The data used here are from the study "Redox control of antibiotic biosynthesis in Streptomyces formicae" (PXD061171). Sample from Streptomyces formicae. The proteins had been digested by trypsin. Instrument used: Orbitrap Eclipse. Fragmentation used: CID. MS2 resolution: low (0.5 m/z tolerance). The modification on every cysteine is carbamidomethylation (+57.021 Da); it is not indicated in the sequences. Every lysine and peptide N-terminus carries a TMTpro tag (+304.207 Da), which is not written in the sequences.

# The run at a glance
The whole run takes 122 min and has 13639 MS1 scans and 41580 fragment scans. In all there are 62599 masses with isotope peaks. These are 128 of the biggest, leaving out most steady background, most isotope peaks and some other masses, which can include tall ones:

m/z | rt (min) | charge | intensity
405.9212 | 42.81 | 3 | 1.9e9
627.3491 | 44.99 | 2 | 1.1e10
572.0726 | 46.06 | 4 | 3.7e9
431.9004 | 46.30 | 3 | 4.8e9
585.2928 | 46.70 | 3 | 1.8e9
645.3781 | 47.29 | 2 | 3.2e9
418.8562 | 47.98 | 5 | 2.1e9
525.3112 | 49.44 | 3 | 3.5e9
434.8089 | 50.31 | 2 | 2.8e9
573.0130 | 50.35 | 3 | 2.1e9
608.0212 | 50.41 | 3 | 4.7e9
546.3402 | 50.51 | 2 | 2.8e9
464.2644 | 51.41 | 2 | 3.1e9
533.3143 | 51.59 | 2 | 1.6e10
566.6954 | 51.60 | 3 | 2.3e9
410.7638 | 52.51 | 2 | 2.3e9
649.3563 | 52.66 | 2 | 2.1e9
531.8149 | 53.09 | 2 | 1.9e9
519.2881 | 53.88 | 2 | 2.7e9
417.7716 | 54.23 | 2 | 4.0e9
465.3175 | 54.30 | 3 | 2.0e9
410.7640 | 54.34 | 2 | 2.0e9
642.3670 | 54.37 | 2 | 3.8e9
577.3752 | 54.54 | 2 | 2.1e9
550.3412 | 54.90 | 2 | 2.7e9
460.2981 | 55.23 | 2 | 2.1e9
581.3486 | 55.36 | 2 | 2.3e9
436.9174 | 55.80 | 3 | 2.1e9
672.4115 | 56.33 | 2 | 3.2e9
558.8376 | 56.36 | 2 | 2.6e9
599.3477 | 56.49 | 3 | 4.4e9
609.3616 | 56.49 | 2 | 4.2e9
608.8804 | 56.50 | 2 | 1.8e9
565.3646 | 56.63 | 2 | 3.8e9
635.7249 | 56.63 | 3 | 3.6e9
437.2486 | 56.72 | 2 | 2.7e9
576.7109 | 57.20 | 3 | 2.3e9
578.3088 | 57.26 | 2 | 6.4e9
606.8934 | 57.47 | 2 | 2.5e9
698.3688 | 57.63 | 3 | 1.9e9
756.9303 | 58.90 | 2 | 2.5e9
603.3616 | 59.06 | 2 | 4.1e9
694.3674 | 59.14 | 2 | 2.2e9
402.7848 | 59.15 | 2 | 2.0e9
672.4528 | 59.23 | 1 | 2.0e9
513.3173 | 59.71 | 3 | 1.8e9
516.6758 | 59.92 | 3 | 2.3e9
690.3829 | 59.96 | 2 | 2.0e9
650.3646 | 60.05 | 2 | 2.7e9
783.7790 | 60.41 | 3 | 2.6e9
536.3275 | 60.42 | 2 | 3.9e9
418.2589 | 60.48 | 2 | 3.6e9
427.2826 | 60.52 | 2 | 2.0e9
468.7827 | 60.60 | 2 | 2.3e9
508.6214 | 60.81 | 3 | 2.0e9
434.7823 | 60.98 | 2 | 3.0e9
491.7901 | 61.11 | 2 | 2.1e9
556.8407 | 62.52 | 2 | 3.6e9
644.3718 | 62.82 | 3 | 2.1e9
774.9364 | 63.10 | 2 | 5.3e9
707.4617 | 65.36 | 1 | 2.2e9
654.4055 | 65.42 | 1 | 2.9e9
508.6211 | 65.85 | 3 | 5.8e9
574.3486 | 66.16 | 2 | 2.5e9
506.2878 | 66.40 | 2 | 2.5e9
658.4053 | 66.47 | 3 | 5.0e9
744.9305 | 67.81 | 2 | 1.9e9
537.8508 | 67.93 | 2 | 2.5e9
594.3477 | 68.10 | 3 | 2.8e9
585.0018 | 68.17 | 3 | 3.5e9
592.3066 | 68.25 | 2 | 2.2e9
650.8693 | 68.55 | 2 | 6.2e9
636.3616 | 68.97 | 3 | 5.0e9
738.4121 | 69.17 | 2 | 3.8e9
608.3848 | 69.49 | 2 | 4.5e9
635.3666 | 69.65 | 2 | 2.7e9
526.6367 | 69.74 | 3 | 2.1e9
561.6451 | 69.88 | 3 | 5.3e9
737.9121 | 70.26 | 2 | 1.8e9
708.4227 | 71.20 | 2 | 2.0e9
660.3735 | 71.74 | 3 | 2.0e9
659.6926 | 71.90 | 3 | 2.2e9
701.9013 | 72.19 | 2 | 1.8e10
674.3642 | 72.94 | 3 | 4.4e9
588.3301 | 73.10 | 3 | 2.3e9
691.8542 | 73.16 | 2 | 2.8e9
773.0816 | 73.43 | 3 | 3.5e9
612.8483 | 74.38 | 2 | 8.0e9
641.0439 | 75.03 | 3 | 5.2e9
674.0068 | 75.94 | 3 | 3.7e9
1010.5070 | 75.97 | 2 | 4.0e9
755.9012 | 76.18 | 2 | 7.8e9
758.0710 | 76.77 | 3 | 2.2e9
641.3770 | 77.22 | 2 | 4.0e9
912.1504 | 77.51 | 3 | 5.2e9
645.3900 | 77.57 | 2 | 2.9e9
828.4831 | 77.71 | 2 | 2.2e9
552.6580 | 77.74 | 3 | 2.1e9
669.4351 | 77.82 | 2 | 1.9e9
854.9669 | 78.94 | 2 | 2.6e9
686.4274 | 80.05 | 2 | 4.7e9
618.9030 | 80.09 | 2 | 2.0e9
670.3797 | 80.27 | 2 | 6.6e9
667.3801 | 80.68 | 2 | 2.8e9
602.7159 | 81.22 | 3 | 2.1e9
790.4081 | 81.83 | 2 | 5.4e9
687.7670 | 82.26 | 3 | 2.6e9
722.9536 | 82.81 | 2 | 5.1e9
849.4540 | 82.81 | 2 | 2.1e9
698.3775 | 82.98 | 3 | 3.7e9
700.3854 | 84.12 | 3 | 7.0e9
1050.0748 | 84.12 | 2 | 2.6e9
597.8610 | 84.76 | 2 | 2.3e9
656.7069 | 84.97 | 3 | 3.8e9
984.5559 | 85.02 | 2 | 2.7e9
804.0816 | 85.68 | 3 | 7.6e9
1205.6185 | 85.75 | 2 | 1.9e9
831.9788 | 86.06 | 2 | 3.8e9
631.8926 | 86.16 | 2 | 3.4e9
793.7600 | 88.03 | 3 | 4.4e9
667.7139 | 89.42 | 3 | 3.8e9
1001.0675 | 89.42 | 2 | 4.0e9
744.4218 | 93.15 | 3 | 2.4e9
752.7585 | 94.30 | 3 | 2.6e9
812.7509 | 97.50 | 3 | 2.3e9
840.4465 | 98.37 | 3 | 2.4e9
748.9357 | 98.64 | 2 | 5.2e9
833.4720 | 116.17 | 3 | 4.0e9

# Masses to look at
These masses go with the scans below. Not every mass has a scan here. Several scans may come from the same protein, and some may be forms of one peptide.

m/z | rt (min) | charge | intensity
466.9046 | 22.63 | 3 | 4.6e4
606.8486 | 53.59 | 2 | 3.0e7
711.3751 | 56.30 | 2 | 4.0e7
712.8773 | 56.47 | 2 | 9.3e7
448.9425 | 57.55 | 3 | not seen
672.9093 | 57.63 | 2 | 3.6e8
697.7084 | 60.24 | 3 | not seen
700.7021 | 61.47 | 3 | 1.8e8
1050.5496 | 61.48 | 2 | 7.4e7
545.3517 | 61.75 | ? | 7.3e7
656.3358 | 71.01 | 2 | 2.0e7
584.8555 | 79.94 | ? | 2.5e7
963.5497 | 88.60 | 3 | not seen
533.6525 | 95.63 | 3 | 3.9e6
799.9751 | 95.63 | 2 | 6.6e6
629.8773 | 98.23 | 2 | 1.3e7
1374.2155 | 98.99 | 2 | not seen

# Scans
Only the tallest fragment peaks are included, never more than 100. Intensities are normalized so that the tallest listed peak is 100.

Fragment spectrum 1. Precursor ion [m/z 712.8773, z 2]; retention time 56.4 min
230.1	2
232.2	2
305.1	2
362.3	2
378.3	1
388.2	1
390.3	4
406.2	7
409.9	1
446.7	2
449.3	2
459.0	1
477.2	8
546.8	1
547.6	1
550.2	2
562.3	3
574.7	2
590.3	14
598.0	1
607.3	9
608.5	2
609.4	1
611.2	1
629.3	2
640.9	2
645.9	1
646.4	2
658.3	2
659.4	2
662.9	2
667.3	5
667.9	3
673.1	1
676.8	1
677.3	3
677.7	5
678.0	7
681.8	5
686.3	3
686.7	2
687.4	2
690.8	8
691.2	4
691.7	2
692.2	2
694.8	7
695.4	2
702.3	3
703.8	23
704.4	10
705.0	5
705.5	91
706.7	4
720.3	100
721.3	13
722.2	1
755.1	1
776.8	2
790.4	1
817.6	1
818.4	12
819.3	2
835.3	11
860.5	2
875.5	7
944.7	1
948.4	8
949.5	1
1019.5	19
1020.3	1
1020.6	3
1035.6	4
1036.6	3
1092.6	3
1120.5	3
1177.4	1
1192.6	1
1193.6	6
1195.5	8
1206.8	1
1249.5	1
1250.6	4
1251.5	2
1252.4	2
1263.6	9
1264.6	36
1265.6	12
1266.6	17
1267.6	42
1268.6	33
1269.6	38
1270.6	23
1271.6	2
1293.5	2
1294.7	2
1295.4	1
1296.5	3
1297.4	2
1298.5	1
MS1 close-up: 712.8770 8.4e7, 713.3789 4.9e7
Rank 1: TALDIGCGTGR (0.99)
Peak annotations:
b1	406.2
b2	477.2
a3	562.3
b3	590.3
y6	607.3
y6 isotope	608.5
a4	677.3
y7-H2O	702.3
prec-H2O²⁺	703.8
b4	705.5
y7	720.3
y7 isotope	721.3
b5	818.4
b5 isotope	819.3
y8	835.3
b6	875.5
y9	948.4
y9 isotope	949.5
y10	1019.5
b7	1035.6
b7 isotope	1036.6
b8	1092.6
b9	1193.6
b10	1250.6
b10 isotope	1251.5

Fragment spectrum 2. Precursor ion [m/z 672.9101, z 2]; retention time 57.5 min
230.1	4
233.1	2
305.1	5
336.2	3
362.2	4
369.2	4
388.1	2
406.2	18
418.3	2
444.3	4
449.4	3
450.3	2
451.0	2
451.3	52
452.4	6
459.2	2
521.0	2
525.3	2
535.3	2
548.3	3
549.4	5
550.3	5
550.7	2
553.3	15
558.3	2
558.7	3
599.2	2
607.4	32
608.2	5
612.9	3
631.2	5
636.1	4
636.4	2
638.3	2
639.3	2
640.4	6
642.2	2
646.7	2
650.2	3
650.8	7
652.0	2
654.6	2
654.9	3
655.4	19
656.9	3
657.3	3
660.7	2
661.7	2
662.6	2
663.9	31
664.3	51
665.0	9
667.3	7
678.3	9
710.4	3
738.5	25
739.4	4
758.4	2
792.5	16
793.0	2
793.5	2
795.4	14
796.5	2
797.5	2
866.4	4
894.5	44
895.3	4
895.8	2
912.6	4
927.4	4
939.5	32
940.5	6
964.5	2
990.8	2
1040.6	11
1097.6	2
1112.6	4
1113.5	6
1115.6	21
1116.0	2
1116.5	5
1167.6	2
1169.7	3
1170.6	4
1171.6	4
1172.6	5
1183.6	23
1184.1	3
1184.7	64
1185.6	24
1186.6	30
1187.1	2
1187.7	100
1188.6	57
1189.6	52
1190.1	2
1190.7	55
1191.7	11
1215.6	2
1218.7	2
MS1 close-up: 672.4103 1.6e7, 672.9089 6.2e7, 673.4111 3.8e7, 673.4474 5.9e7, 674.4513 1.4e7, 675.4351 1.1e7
Rank 1: TFNAGVK (0.99)
Peak annotations:
b1	406.2
y1	451.3
y1 isotope	452.4
a2	525.3
b2-H2O	535.3
y2	550.3
b2	553.3
y3	607.4
prec-H2O²⁺	664.3
b3	667.3
y4	678.3
a4	710.4
b4	738.5
b4 isotope	739.4
y5	792.5
b5	795.4
b5 isotope	796.5
b6	894.5
b6 isotope	895.3
y6	939.5
y6 isotope	940.5

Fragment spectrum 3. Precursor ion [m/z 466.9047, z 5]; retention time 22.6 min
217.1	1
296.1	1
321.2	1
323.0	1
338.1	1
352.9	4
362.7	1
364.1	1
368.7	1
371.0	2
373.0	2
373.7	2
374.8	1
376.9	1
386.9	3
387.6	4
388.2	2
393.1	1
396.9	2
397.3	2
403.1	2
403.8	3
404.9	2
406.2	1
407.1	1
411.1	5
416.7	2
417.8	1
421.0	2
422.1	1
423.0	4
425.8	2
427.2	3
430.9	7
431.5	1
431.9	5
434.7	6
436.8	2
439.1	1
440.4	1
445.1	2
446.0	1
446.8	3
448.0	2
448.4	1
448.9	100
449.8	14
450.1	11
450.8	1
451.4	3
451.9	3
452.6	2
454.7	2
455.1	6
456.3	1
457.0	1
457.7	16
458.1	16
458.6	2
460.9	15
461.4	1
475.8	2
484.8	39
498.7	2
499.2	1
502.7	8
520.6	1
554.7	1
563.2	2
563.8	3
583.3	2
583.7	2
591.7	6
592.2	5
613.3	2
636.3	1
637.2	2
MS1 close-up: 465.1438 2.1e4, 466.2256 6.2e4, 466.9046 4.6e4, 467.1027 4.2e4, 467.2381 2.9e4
Rank 1: unassigned

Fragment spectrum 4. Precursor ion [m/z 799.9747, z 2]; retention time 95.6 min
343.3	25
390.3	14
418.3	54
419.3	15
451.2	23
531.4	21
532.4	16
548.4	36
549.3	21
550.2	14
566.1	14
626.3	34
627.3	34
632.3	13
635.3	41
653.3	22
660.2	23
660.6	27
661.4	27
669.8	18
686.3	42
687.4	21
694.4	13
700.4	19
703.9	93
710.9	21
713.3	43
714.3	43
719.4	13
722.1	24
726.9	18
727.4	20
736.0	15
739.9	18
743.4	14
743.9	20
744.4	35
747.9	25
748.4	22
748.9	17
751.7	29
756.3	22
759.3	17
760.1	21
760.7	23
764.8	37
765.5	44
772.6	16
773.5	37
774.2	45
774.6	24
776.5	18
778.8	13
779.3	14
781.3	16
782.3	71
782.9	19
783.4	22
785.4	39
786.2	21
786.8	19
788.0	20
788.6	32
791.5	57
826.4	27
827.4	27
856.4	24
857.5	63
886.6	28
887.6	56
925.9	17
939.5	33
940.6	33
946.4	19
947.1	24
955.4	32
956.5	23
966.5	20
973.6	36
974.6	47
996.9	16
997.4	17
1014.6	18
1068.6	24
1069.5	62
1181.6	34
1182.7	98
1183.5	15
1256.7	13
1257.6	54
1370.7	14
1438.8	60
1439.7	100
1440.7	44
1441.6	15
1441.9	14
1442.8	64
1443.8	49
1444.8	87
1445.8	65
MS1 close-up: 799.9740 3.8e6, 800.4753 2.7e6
Rank 1: LLELLSPGEPAR (0.90)
Peak annotations:
y3	343.3
a1	390.3
b1	418.3
b1 isotope	419.3
b2	531.4
y6	626.3
a3	632.3
b3	660.6
y7	713.3
b4	773.5
y8	826.4
b5	886.6
y9	939.5
b6	973.6
y10	1068.6
y11	1181.6
b9	1256.7

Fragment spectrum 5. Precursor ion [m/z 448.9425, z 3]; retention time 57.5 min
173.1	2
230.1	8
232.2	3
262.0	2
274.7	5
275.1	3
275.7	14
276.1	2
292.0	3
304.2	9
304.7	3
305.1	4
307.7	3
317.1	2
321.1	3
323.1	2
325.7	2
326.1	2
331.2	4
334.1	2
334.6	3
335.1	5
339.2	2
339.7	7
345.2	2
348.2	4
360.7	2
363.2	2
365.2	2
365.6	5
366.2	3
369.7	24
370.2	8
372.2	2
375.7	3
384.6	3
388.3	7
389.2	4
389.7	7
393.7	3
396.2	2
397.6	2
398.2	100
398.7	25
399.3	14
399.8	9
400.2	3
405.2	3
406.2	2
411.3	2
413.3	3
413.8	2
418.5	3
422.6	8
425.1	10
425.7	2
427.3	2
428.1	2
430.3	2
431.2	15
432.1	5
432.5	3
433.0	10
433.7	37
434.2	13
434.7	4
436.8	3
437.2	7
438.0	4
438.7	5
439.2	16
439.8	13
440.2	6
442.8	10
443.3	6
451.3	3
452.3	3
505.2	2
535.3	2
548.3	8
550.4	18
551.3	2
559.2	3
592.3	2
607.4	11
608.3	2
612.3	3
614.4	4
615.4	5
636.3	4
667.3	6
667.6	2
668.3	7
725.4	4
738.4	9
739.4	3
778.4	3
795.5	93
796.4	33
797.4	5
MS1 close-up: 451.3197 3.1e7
The same neutral mass as scan 2, at another charge and at about the same time. Shared peaks include scan 2's b3, b4, b5, y1, y2 and y3.
Rank 1: TFNAGVK (0.90)
Peak annotations:
y2²⁺	275.7
y3²⁺	304.2
b4²⁺	369.7
b5²⁺	398.2
y1-NH3	434.2
y1	451.3
y2	550.4
y2 isotope	551.3
y3	607.4
y3 isotope	608.3
b3	667.3
b4	738.4
b4 isotope	739.4
b5	795.5
b5 isotope	796.4

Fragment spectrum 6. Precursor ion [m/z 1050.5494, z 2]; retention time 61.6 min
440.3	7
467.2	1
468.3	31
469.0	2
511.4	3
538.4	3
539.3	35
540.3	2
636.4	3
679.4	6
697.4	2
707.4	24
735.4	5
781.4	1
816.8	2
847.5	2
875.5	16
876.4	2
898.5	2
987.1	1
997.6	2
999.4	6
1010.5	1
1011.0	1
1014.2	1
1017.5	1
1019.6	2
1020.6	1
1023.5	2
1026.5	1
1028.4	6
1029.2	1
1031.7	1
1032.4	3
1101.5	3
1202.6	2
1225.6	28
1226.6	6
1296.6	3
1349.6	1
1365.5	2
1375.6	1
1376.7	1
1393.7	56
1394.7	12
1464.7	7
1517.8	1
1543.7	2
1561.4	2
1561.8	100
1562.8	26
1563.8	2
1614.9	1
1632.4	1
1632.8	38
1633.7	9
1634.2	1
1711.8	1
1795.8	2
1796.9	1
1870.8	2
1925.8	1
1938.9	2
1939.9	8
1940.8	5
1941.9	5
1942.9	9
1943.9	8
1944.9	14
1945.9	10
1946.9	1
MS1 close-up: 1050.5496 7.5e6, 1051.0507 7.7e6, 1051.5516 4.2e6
Rank 1: YAPAPAPETYSTSATLR (0.99)
Peak annotations:
a1	440.3
b1	468.3
a2	511.4
b2	539.3
b2 isotope	540.3
b3	636.4
a4	679.4
y13²⁺	697.4
b4	707.4
y7	735.4
y16²⁺	816.8
a6	847.5
b6	875.5
b6 isotope	876.4
y9	999.4
b8	1101.5
b9	1202.6
y11	1225.6
y11 isotope	1226.6
y12	1296.6
y13	1393.7
y13 isotope	1394.7
y14	1464.7
y15-H2O	1543.7
y15	1561.8
y15 isotope	1562.8
y16	1632.8
y16 isotope	1633.7
b14	1711.8

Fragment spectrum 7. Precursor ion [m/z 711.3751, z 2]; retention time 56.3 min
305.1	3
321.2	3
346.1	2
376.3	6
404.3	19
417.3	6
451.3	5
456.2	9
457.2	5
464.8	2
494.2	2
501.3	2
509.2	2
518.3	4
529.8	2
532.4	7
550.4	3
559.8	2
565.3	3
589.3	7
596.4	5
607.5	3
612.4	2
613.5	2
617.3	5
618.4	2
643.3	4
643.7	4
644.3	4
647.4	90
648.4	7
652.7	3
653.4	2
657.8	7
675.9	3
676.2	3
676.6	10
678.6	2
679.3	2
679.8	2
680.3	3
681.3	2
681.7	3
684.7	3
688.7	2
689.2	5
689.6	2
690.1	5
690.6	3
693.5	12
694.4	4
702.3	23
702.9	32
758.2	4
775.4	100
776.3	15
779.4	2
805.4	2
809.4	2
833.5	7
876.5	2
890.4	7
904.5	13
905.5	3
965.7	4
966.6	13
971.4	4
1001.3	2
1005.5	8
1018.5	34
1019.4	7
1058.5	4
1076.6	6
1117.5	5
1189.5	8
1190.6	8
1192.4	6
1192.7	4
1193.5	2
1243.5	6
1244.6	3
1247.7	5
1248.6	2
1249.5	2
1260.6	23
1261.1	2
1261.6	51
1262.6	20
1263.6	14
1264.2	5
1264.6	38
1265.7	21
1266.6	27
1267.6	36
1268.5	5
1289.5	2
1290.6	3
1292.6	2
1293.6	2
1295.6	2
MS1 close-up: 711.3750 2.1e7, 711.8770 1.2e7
Rank 1: VQDWATANGR (0.99)
Peak annotations:
a1	376.3
b1	404.3
y4	417.3
y5	518.3
b2	532.4
y6	589.3
b3	647.4
b3 isotope	648.4
prec-H2O²⁺	702.3
y7	775.4
y7 isotope	776.3
b4	833.5
y8	890.4
b5	904.5
b5 isotope	905.5
b6	1005.5
y9	1018.5
y9 isotope	1019.4
b7-H2O	1058.5
b7	1076.6
b9	1247.7
b9 isotope	1248.6

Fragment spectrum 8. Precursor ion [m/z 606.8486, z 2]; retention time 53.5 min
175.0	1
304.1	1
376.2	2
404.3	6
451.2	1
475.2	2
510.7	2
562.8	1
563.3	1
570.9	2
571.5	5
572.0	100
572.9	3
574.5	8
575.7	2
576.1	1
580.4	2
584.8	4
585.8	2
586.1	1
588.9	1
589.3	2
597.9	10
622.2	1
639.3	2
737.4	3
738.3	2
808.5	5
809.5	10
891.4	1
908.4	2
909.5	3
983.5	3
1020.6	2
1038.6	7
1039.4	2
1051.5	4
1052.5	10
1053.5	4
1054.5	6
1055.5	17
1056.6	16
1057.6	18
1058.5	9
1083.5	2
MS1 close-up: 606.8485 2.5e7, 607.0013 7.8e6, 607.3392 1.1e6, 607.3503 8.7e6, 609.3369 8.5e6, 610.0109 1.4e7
Rank 1: VAVYATER (0.99)
Peak annotations:
b1	404.3
b2	475.2
b3	574.5
prec-H2O²⁺	597.9
b4	737.4
b5	808.5
y7	809.5
b6	909.5
b7-H2O	1020.6
b7	1038.6
b7 isotope	1039.4

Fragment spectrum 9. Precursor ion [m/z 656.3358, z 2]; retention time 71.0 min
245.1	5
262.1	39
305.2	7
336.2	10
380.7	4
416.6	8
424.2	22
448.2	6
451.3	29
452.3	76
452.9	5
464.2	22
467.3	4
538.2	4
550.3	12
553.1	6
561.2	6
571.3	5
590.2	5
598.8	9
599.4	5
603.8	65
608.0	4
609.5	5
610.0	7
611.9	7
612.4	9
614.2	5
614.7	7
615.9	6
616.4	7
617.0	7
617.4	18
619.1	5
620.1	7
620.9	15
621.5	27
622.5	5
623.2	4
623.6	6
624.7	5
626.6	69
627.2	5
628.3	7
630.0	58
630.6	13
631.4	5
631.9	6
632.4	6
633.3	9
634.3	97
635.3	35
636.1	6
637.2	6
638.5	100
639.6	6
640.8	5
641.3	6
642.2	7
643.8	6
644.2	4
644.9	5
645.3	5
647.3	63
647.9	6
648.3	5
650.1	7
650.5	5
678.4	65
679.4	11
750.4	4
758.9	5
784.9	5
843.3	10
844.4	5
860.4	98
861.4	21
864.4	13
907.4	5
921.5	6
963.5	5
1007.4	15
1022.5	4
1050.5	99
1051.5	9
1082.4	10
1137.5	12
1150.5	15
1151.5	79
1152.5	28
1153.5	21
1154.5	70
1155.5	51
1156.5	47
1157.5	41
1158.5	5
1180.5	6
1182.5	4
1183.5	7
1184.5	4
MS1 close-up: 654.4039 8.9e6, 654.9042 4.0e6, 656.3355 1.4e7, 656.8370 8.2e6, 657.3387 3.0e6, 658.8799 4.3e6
Rank 1: FPEWGESR (0.98)
Peak annotations:
y2-NH3	245.1
y2	262.1
a1	424.2
y4	448.2
b1	452.3
y5-H2O	616.4
y5	634.3
y5 isotope	635.3
prec-H2O²⁺	647.3
b3	678.4
b3 isotope	679.4
y7-NH3	843.3
y7-NH3 isotope	844.4
y7	860.4
y7 isotope	861.4
b4	864.4
b5	921.5
a6	1022.5
b6	1050.5
b6 isotope	1051.5
b7	1137.5

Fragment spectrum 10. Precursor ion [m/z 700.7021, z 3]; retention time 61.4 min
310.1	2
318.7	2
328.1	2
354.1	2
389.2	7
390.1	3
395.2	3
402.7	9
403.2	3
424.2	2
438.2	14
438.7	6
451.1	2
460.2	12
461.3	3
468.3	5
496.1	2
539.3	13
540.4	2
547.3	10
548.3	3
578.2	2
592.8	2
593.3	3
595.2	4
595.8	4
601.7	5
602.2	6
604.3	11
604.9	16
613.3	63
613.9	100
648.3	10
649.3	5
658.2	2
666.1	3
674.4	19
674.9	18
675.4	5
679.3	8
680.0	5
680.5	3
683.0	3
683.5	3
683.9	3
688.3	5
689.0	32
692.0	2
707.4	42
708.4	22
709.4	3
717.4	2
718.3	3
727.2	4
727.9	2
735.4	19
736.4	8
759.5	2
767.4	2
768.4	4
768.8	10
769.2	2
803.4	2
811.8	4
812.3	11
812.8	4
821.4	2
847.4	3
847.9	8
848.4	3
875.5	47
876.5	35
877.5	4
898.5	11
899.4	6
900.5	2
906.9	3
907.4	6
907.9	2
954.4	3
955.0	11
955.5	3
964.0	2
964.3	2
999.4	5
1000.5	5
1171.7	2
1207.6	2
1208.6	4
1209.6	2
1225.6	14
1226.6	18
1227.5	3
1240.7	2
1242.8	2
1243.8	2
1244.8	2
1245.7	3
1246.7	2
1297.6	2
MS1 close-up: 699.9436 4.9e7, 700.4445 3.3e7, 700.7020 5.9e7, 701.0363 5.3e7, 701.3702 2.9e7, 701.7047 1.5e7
The same neutral mass as scan 6, in a different charge state and at about the same time. The peaks in common include scan 6's b1, b2, b4, b6, y7, y9 and y11.
Rank 1: YAPAPAPETYSTSATLR (0.99)
Peak annotations:
y3	389.2
b5²⁺	402.7
b6²⁺	438.2
y4	460.2
y4 isotope	461.3
b1	468.3
b2	539.3
b2 isotope	540.4
y5	547.3
y5 isotope	548.3
y11-H2O²⁺	604.3
y11²⁺	613.3
y6	648.3
y6 isotope	649.3
b10-H2O²⁺	674.4
b4	707.4
b4 isotope	708.4
y7	735.4
y7 isotope	736.4
b12-H2O²⁺ or b12-NH3²⁺	768.8
b13-H2O²⁺ or b13-NH3²⁺	812.3
b14-H2O²⁺ or b14-NH3²⁺	847.9
b6	875.5
y8	898.5
y8 isotope	899.4
b15²⁺	906.9
y9	999.4
y11	1225.6

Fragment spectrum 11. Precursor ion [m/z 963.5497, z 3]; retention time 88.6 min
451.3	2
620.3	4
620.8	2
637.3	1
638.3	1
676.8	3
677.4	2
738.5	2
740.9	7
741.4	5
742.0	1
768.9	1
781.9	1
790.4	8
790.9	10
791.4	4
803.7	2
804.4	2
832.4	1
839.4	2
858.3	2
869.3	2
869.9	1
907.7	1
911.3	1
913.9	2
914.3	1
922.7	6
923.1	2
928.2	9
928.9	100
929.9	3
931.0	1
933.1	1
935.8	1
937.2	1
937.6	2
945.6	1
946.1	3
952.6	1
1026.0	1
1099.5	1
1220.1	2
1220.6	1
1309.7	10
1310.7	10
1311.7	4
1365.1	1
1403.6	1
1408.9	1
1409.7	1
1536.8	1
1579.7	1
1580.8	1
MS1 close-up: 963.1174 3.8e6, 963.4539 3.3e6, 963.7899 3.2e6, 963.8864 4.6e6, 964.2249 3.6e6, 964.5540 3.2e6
Rank 1: PATLETGHQIQVPLFITTGEK (0.98)
Peak annotations:
b10²⁺	676.8
y4	738.5
b11²⁺	740.9
b12²⁺	790.9
y5	839.4
y9	1309.7
y9 isotope	1310.7

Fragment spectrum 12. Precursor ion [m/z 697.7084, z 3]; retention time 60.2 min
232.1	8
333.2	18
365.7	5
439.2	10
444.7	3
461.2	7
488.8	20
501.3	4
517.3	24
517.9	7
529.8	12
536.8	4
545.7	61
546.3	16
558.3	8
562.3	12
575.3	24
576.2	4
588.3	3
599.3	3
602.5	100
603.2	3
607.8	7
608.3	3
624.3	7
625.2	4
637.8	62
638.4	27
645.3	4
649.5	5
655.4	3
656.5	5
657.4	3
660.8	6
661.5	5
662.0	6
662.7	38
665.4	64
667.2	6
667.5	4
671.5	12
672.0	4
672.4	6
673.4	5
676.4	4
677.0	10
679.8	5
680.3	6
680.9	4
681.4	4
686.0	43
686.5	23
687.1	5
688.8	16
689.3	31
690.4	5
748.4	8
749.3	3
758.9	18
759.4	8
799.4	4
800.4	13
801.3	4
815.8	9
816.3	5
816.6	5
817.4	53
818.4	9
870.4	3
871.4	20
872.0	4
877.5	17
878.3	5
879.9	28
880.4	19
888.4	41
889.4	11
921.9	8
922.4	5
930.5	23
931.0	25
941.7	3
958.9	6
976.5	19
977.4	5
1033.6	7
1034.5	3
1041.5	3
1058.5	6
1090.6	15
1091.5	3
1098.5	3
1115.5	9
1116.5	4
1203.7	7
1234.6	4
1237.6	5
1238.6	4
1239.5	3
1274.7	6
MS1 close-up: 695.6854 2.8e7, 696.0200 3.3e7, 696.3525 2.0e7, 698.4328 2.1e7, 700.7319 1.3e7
Rank 1: TGVSVEVGGLAQNNQTGR (0.99)
Peak annotations:
y2	232.1
y3	333.2
b6²⁺	439.2
y4	461.2
b7²⁺	488.8
y9²⁺	501.3
b8²⁺	517.3
y10²⁺	529.8
b9²⁺	545.7
y11²⁺ or y5-NH3	558.3
b3	562.3
y5	575.3
y5 isotope	576.2
b10²⁺	602.5
y12²⁺	607.8
b11²⁺	637.8
b4	649.5
y6	689.3
y6 isotope	690.4
b5	748.4
b5 isotope	749.3
b13²⁺	758.9
y7-NH3	800.4
y7-NH3 isotope	801.3
b14²⁺	815.8
y7	817.4
y7 isotope	818.4
y8-H2O	870.4
y8-NH3	871.4
b6	877.5
b6 isotope	878.3
b15²⁺	879.9
y8	888.4
y8 isotope	889.4
b16²⁺	930.5
b7	976.5
b7 isotope	977.4
b8	1033.6
b8 isotope	1034.5
y10	1058.5
b9	1090.6
b9 isotope	1091.5
y11	1115.5
y11 isotope	1116.5
b10	1203.7
b11	1274.7

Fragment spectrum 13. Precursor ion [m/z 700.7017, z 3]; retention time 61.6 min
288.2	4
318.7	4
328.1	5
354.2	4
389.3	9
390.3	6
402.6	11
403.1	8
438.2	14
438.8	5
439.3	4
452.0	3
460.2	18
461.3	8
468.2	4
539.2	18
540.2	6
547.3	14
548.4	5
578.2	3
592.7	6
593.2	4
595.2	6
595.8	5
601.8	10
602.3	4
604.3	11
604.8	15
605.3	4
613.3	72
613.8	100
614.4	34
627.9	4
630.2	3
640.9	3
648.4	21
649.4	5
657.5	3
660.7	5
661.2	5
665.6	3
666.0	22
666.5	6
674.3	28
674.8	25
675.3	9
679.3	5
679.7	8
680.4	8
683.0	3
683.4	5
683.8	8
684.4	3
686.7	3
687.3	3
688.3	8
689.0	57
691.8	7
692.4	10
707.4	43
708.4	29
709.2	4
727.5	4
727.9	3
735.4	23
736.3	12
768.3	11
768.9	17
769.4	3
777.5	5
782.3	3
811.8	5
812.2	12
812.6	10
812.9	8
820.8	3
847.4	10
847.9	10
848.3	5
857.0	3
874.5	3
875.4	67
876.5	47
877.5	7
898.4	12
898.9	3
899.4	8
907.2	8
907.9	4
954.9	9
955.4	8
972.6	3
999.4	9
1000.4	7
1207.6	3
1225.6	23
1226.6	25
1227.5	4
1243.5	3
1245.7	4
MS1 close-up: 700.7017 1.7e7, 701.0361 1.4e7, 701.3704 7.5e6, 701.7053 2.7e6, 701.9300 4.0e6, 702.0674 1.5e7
The same neutral mass as scan 6, at another charge and at about the same time. Shared peaks include scan 6's b1, b2, b4, b6, y7, y9 and y11.
Rank 1: YAPAPAPETYSTSATLR (0.99)
Peak annotations:
y2	288.2
y3	389.3
b6²⁺	438.2
y4	460.2
b1	468.2
b2	539.2
b2 isotope	540.2
y5	547.3
y5 isotope	548.4
b9²⁺	601.8
y11-H2O²⁺	604.3
y11²⁺	613.3
y6	648.4
y6 isotope	649.4
b10-H2O²⁺	674.3
b10²⁺	683.4
y13-H2O²⁺	688.3
b4	707.4
y7	735.4
y7 isotope	736.3
b12-H2O²⁺	768.3
a6 or b14-H2O²⁺	847.4
b6	875.4
b6 isotope	876.5
y8	898.4
b15²⁺	907.2
b7	972.6
y9	999.4
y9 isotope	1000.4
y11-H2O	1207.6
y11	1225.6

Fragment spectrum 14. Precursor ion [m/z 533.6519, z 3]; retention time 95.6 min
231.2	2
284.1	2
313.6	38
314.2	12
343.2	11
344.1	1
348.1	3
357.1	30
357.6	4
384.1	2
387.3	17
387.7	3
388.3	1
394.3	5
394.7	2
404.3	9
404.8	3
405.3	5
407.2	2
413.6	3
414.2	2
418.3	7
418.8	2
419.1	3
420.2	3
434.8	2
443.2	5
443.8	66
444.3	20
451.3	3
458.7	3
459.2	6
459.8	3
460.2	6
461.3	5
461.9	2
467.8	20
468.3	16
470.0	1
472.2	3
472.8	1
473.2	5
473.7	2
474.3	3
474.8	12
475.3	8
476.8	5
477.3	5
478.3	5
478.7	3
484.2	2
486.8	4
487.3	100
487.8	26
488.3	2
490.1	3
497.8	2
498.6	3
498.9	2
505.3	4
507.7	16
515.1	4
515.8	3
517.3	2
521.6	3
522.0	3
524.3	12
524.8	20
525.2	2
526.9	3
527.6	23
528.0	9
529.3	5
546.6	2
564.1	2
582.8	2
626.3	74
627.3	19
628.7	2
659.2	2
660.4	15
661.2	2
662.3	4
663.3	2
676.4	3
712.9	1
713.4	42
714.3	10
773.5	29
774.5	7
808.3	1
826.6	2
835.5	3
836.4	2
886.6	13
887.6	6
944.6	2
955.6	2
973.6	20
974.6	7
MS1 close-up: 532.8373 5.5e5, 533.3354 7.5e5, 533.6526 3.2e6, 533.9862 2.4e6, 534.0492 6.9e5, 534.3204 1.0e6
Same neutral mass as scan 4, at another charge and at about the same time. Shared peaks include scan 4's b1, b3, b4, b5, b6, y3, y6 and y7.
Rank 1: LLELLSPGEPAR (0.99)
Peak annotations:
y6²⁺	313.6
y3	343.2
y7²⁺	357.1
b4²⁺	387.3
b1	418.3
b5²⁺	443.8
y4	472.2
b6²⁺	487.3
prec-H2O³⁺	527.6
y6	626.3
y6 isotope	627.3
b3	660.4
b3 isotope	661.2
y7	713.4
y7 isotope	714.3
b4	773.5
b4 isotope	774.5
b5	886.6
b5 isotope	887.6
b6	973.6
b6 isotope	974.6

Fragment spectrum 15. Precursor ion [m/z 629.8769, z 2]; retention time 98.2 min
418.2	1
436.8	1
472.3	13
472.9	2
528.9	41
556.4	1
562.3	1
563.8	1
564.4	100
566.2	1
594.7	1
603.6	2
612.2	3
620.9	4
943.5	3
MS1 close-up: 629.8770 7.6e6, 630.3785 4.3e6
Rank 1: WAAPAAALAL (0.90)
Peak annotations:
b7²⁺	472.3
prec-H2O²⁺	620.9
b7	943.5

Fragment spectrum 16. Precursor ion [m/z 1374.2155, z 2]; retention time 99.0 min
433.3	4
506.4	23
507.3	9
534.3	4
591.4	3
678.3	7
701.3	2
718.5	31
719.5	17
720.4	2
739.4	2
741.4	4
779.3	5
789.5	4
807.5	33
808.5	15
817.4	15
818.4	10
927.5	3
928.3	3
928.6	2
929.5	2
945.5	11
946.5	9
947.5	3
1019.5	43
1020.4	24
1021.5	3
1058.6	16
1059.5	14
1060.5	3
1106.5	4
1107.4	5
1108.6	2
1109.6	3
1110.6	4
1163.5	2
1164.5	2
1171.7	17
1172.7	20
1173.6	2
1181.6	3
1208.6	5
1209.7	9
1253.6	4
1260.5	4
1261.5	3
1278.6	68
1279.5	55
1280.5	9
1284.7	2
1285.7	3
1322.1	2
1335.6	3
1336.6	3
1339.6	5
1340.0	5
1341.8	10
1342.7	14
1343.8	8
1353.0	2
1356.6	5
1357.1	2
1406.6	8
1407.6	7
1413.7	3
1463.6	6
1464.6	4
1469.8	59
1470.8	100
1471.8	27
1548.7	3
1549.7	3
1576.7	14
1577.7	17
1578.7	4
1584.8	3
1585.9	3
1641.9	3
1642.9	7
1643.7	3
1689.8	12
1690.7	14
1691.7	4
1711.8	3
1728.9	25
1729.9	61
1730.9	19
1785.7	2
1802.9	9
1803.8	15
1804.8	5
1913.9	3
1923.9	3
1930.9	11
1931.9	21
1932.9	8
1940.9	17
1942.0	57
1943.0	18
Rank 1: GATGSEPDSGDGAGILLQVPDAFLR (0.99)
Peak annotations:
b2	433.3
a3 or y4	506.4
b3	534.3
b4	591.4
b5	678.3
y6-NH3	701.3
y6	718.5
y6 isotope	719.5
a6	779.3
b6-H2O	789.5
b6	807.5
b6 isotope	808.5
y7	817.4
y7 isotope	818.4
y8-H2O	927.5
y8	945.5
b8	1019.5
b8 isotope	1020.4
y9	1058.6
b9	1106.5
b10	1163.5
y10	1171.7
b11-H2O	1260.5
b11	1278.6
b11 isotope	1279.5
y11	1284.7
b12	1335.6
b12 isotope	1336.6
y12	1341.8
b13	1406.6
b13 isotope	1407.6
b14	1463.6
b14 isotope	1464.6
y14	1469.8
a15	1548.7
b15	1576.7
b15 isotope	1577.7
y15	1584.8
y15 isotope	1585.9
y16	1641.9
b16	1689.8
b16 isotope	1690.7
y17-NH3	1711.8
y17	1728.9
b17	1802.9
b18-NH3	1913.9
b18	1930.9
y19	1940.9

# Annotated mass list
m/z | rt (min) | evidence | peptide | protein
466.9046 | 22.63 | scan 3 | not assigned | -
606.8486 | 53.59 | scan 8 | VAVYATER | SAM-dependent methyltransferase (A0A291QDS4)
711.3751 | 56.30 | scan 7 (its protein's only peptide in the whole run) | VQDWATANGR | chitinase (A0A291Q2N5) (rests on one peptide)
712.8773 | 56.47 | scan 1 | TALDIGCGTGR | SAM-dependent methyltransferase (A0A291QDS4)
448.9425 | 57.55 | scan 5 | TFNAGVK | efp
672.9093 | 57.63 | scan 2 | TFNAGVK | efp
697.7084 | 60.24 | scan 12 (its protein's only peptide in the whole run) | TGVSVEVGGLAQNNQTGR | Internalin, putative (A0A291QGE2) (rests on one peptide)
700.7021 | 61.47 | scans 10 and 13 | YAPAPAPETYSTSATLR | Carbon monoxide oxidation accessory protein CoxG (A0A291QC30)
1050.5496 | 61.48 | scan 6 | YAPAPAPETYSTSATLR | Carbon monoxide oxidation accessory protein CoxG (A0A291QC30)
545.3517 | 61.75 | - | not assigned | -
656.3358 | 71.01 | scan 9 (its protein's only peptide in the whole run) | FPEWGESR | Small RNA 2'-O-methyltransferase (A0A291QI62) (rests on one peptide)
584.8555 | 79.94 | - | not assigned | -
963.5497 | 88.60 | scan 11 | PATLETGHQIQVPLFITTGEK | efp
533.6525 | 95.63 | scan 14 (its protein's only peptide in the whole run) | LLELLSPGEPAR | Abhydrolase, alpha/beta hydrolase fold (A0A291Q0E8) (rests on one peptide)
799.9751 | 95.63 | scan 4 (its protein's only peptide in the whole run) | LLELLSPGEPAR | Abhydrolase, alpha/beta hydrolase fold (A0A291Q0E8) (rests on one peptide)
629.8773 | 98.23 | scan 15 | WAAPAAALAL | Carbon monoxide oxidation accessory protein CoxG (A0A291QC30)
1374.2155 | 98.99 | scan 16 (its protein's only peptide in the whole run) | GATGSEPDSGDGAGILLQVPDAFLR | Glutamate synthase [NADPH] large chain (A0A291Q5M9) (rests on one peptide)

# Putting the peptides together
- Scans 1 and 8: 2 peptides of SAM-dependent methyltransferase (KY5_4843c, A0A291QDS4). These scans cover residues 23-33 and 137-144 of its 198 residues.
- Scans 2, 5 and 11: 2 peptides of Elongation factor P (efp, A0A291Q3W2). These scans cover residues 54-60 and 152-172 of its 188 residues.
- Scans 6, 10, 13 and 15: 2 peptides of Carbon monoxide oxidation accessory protein CoxG (KY5_4251, A0A291QC30). These scans cover residues 255-281 of its 295 residues.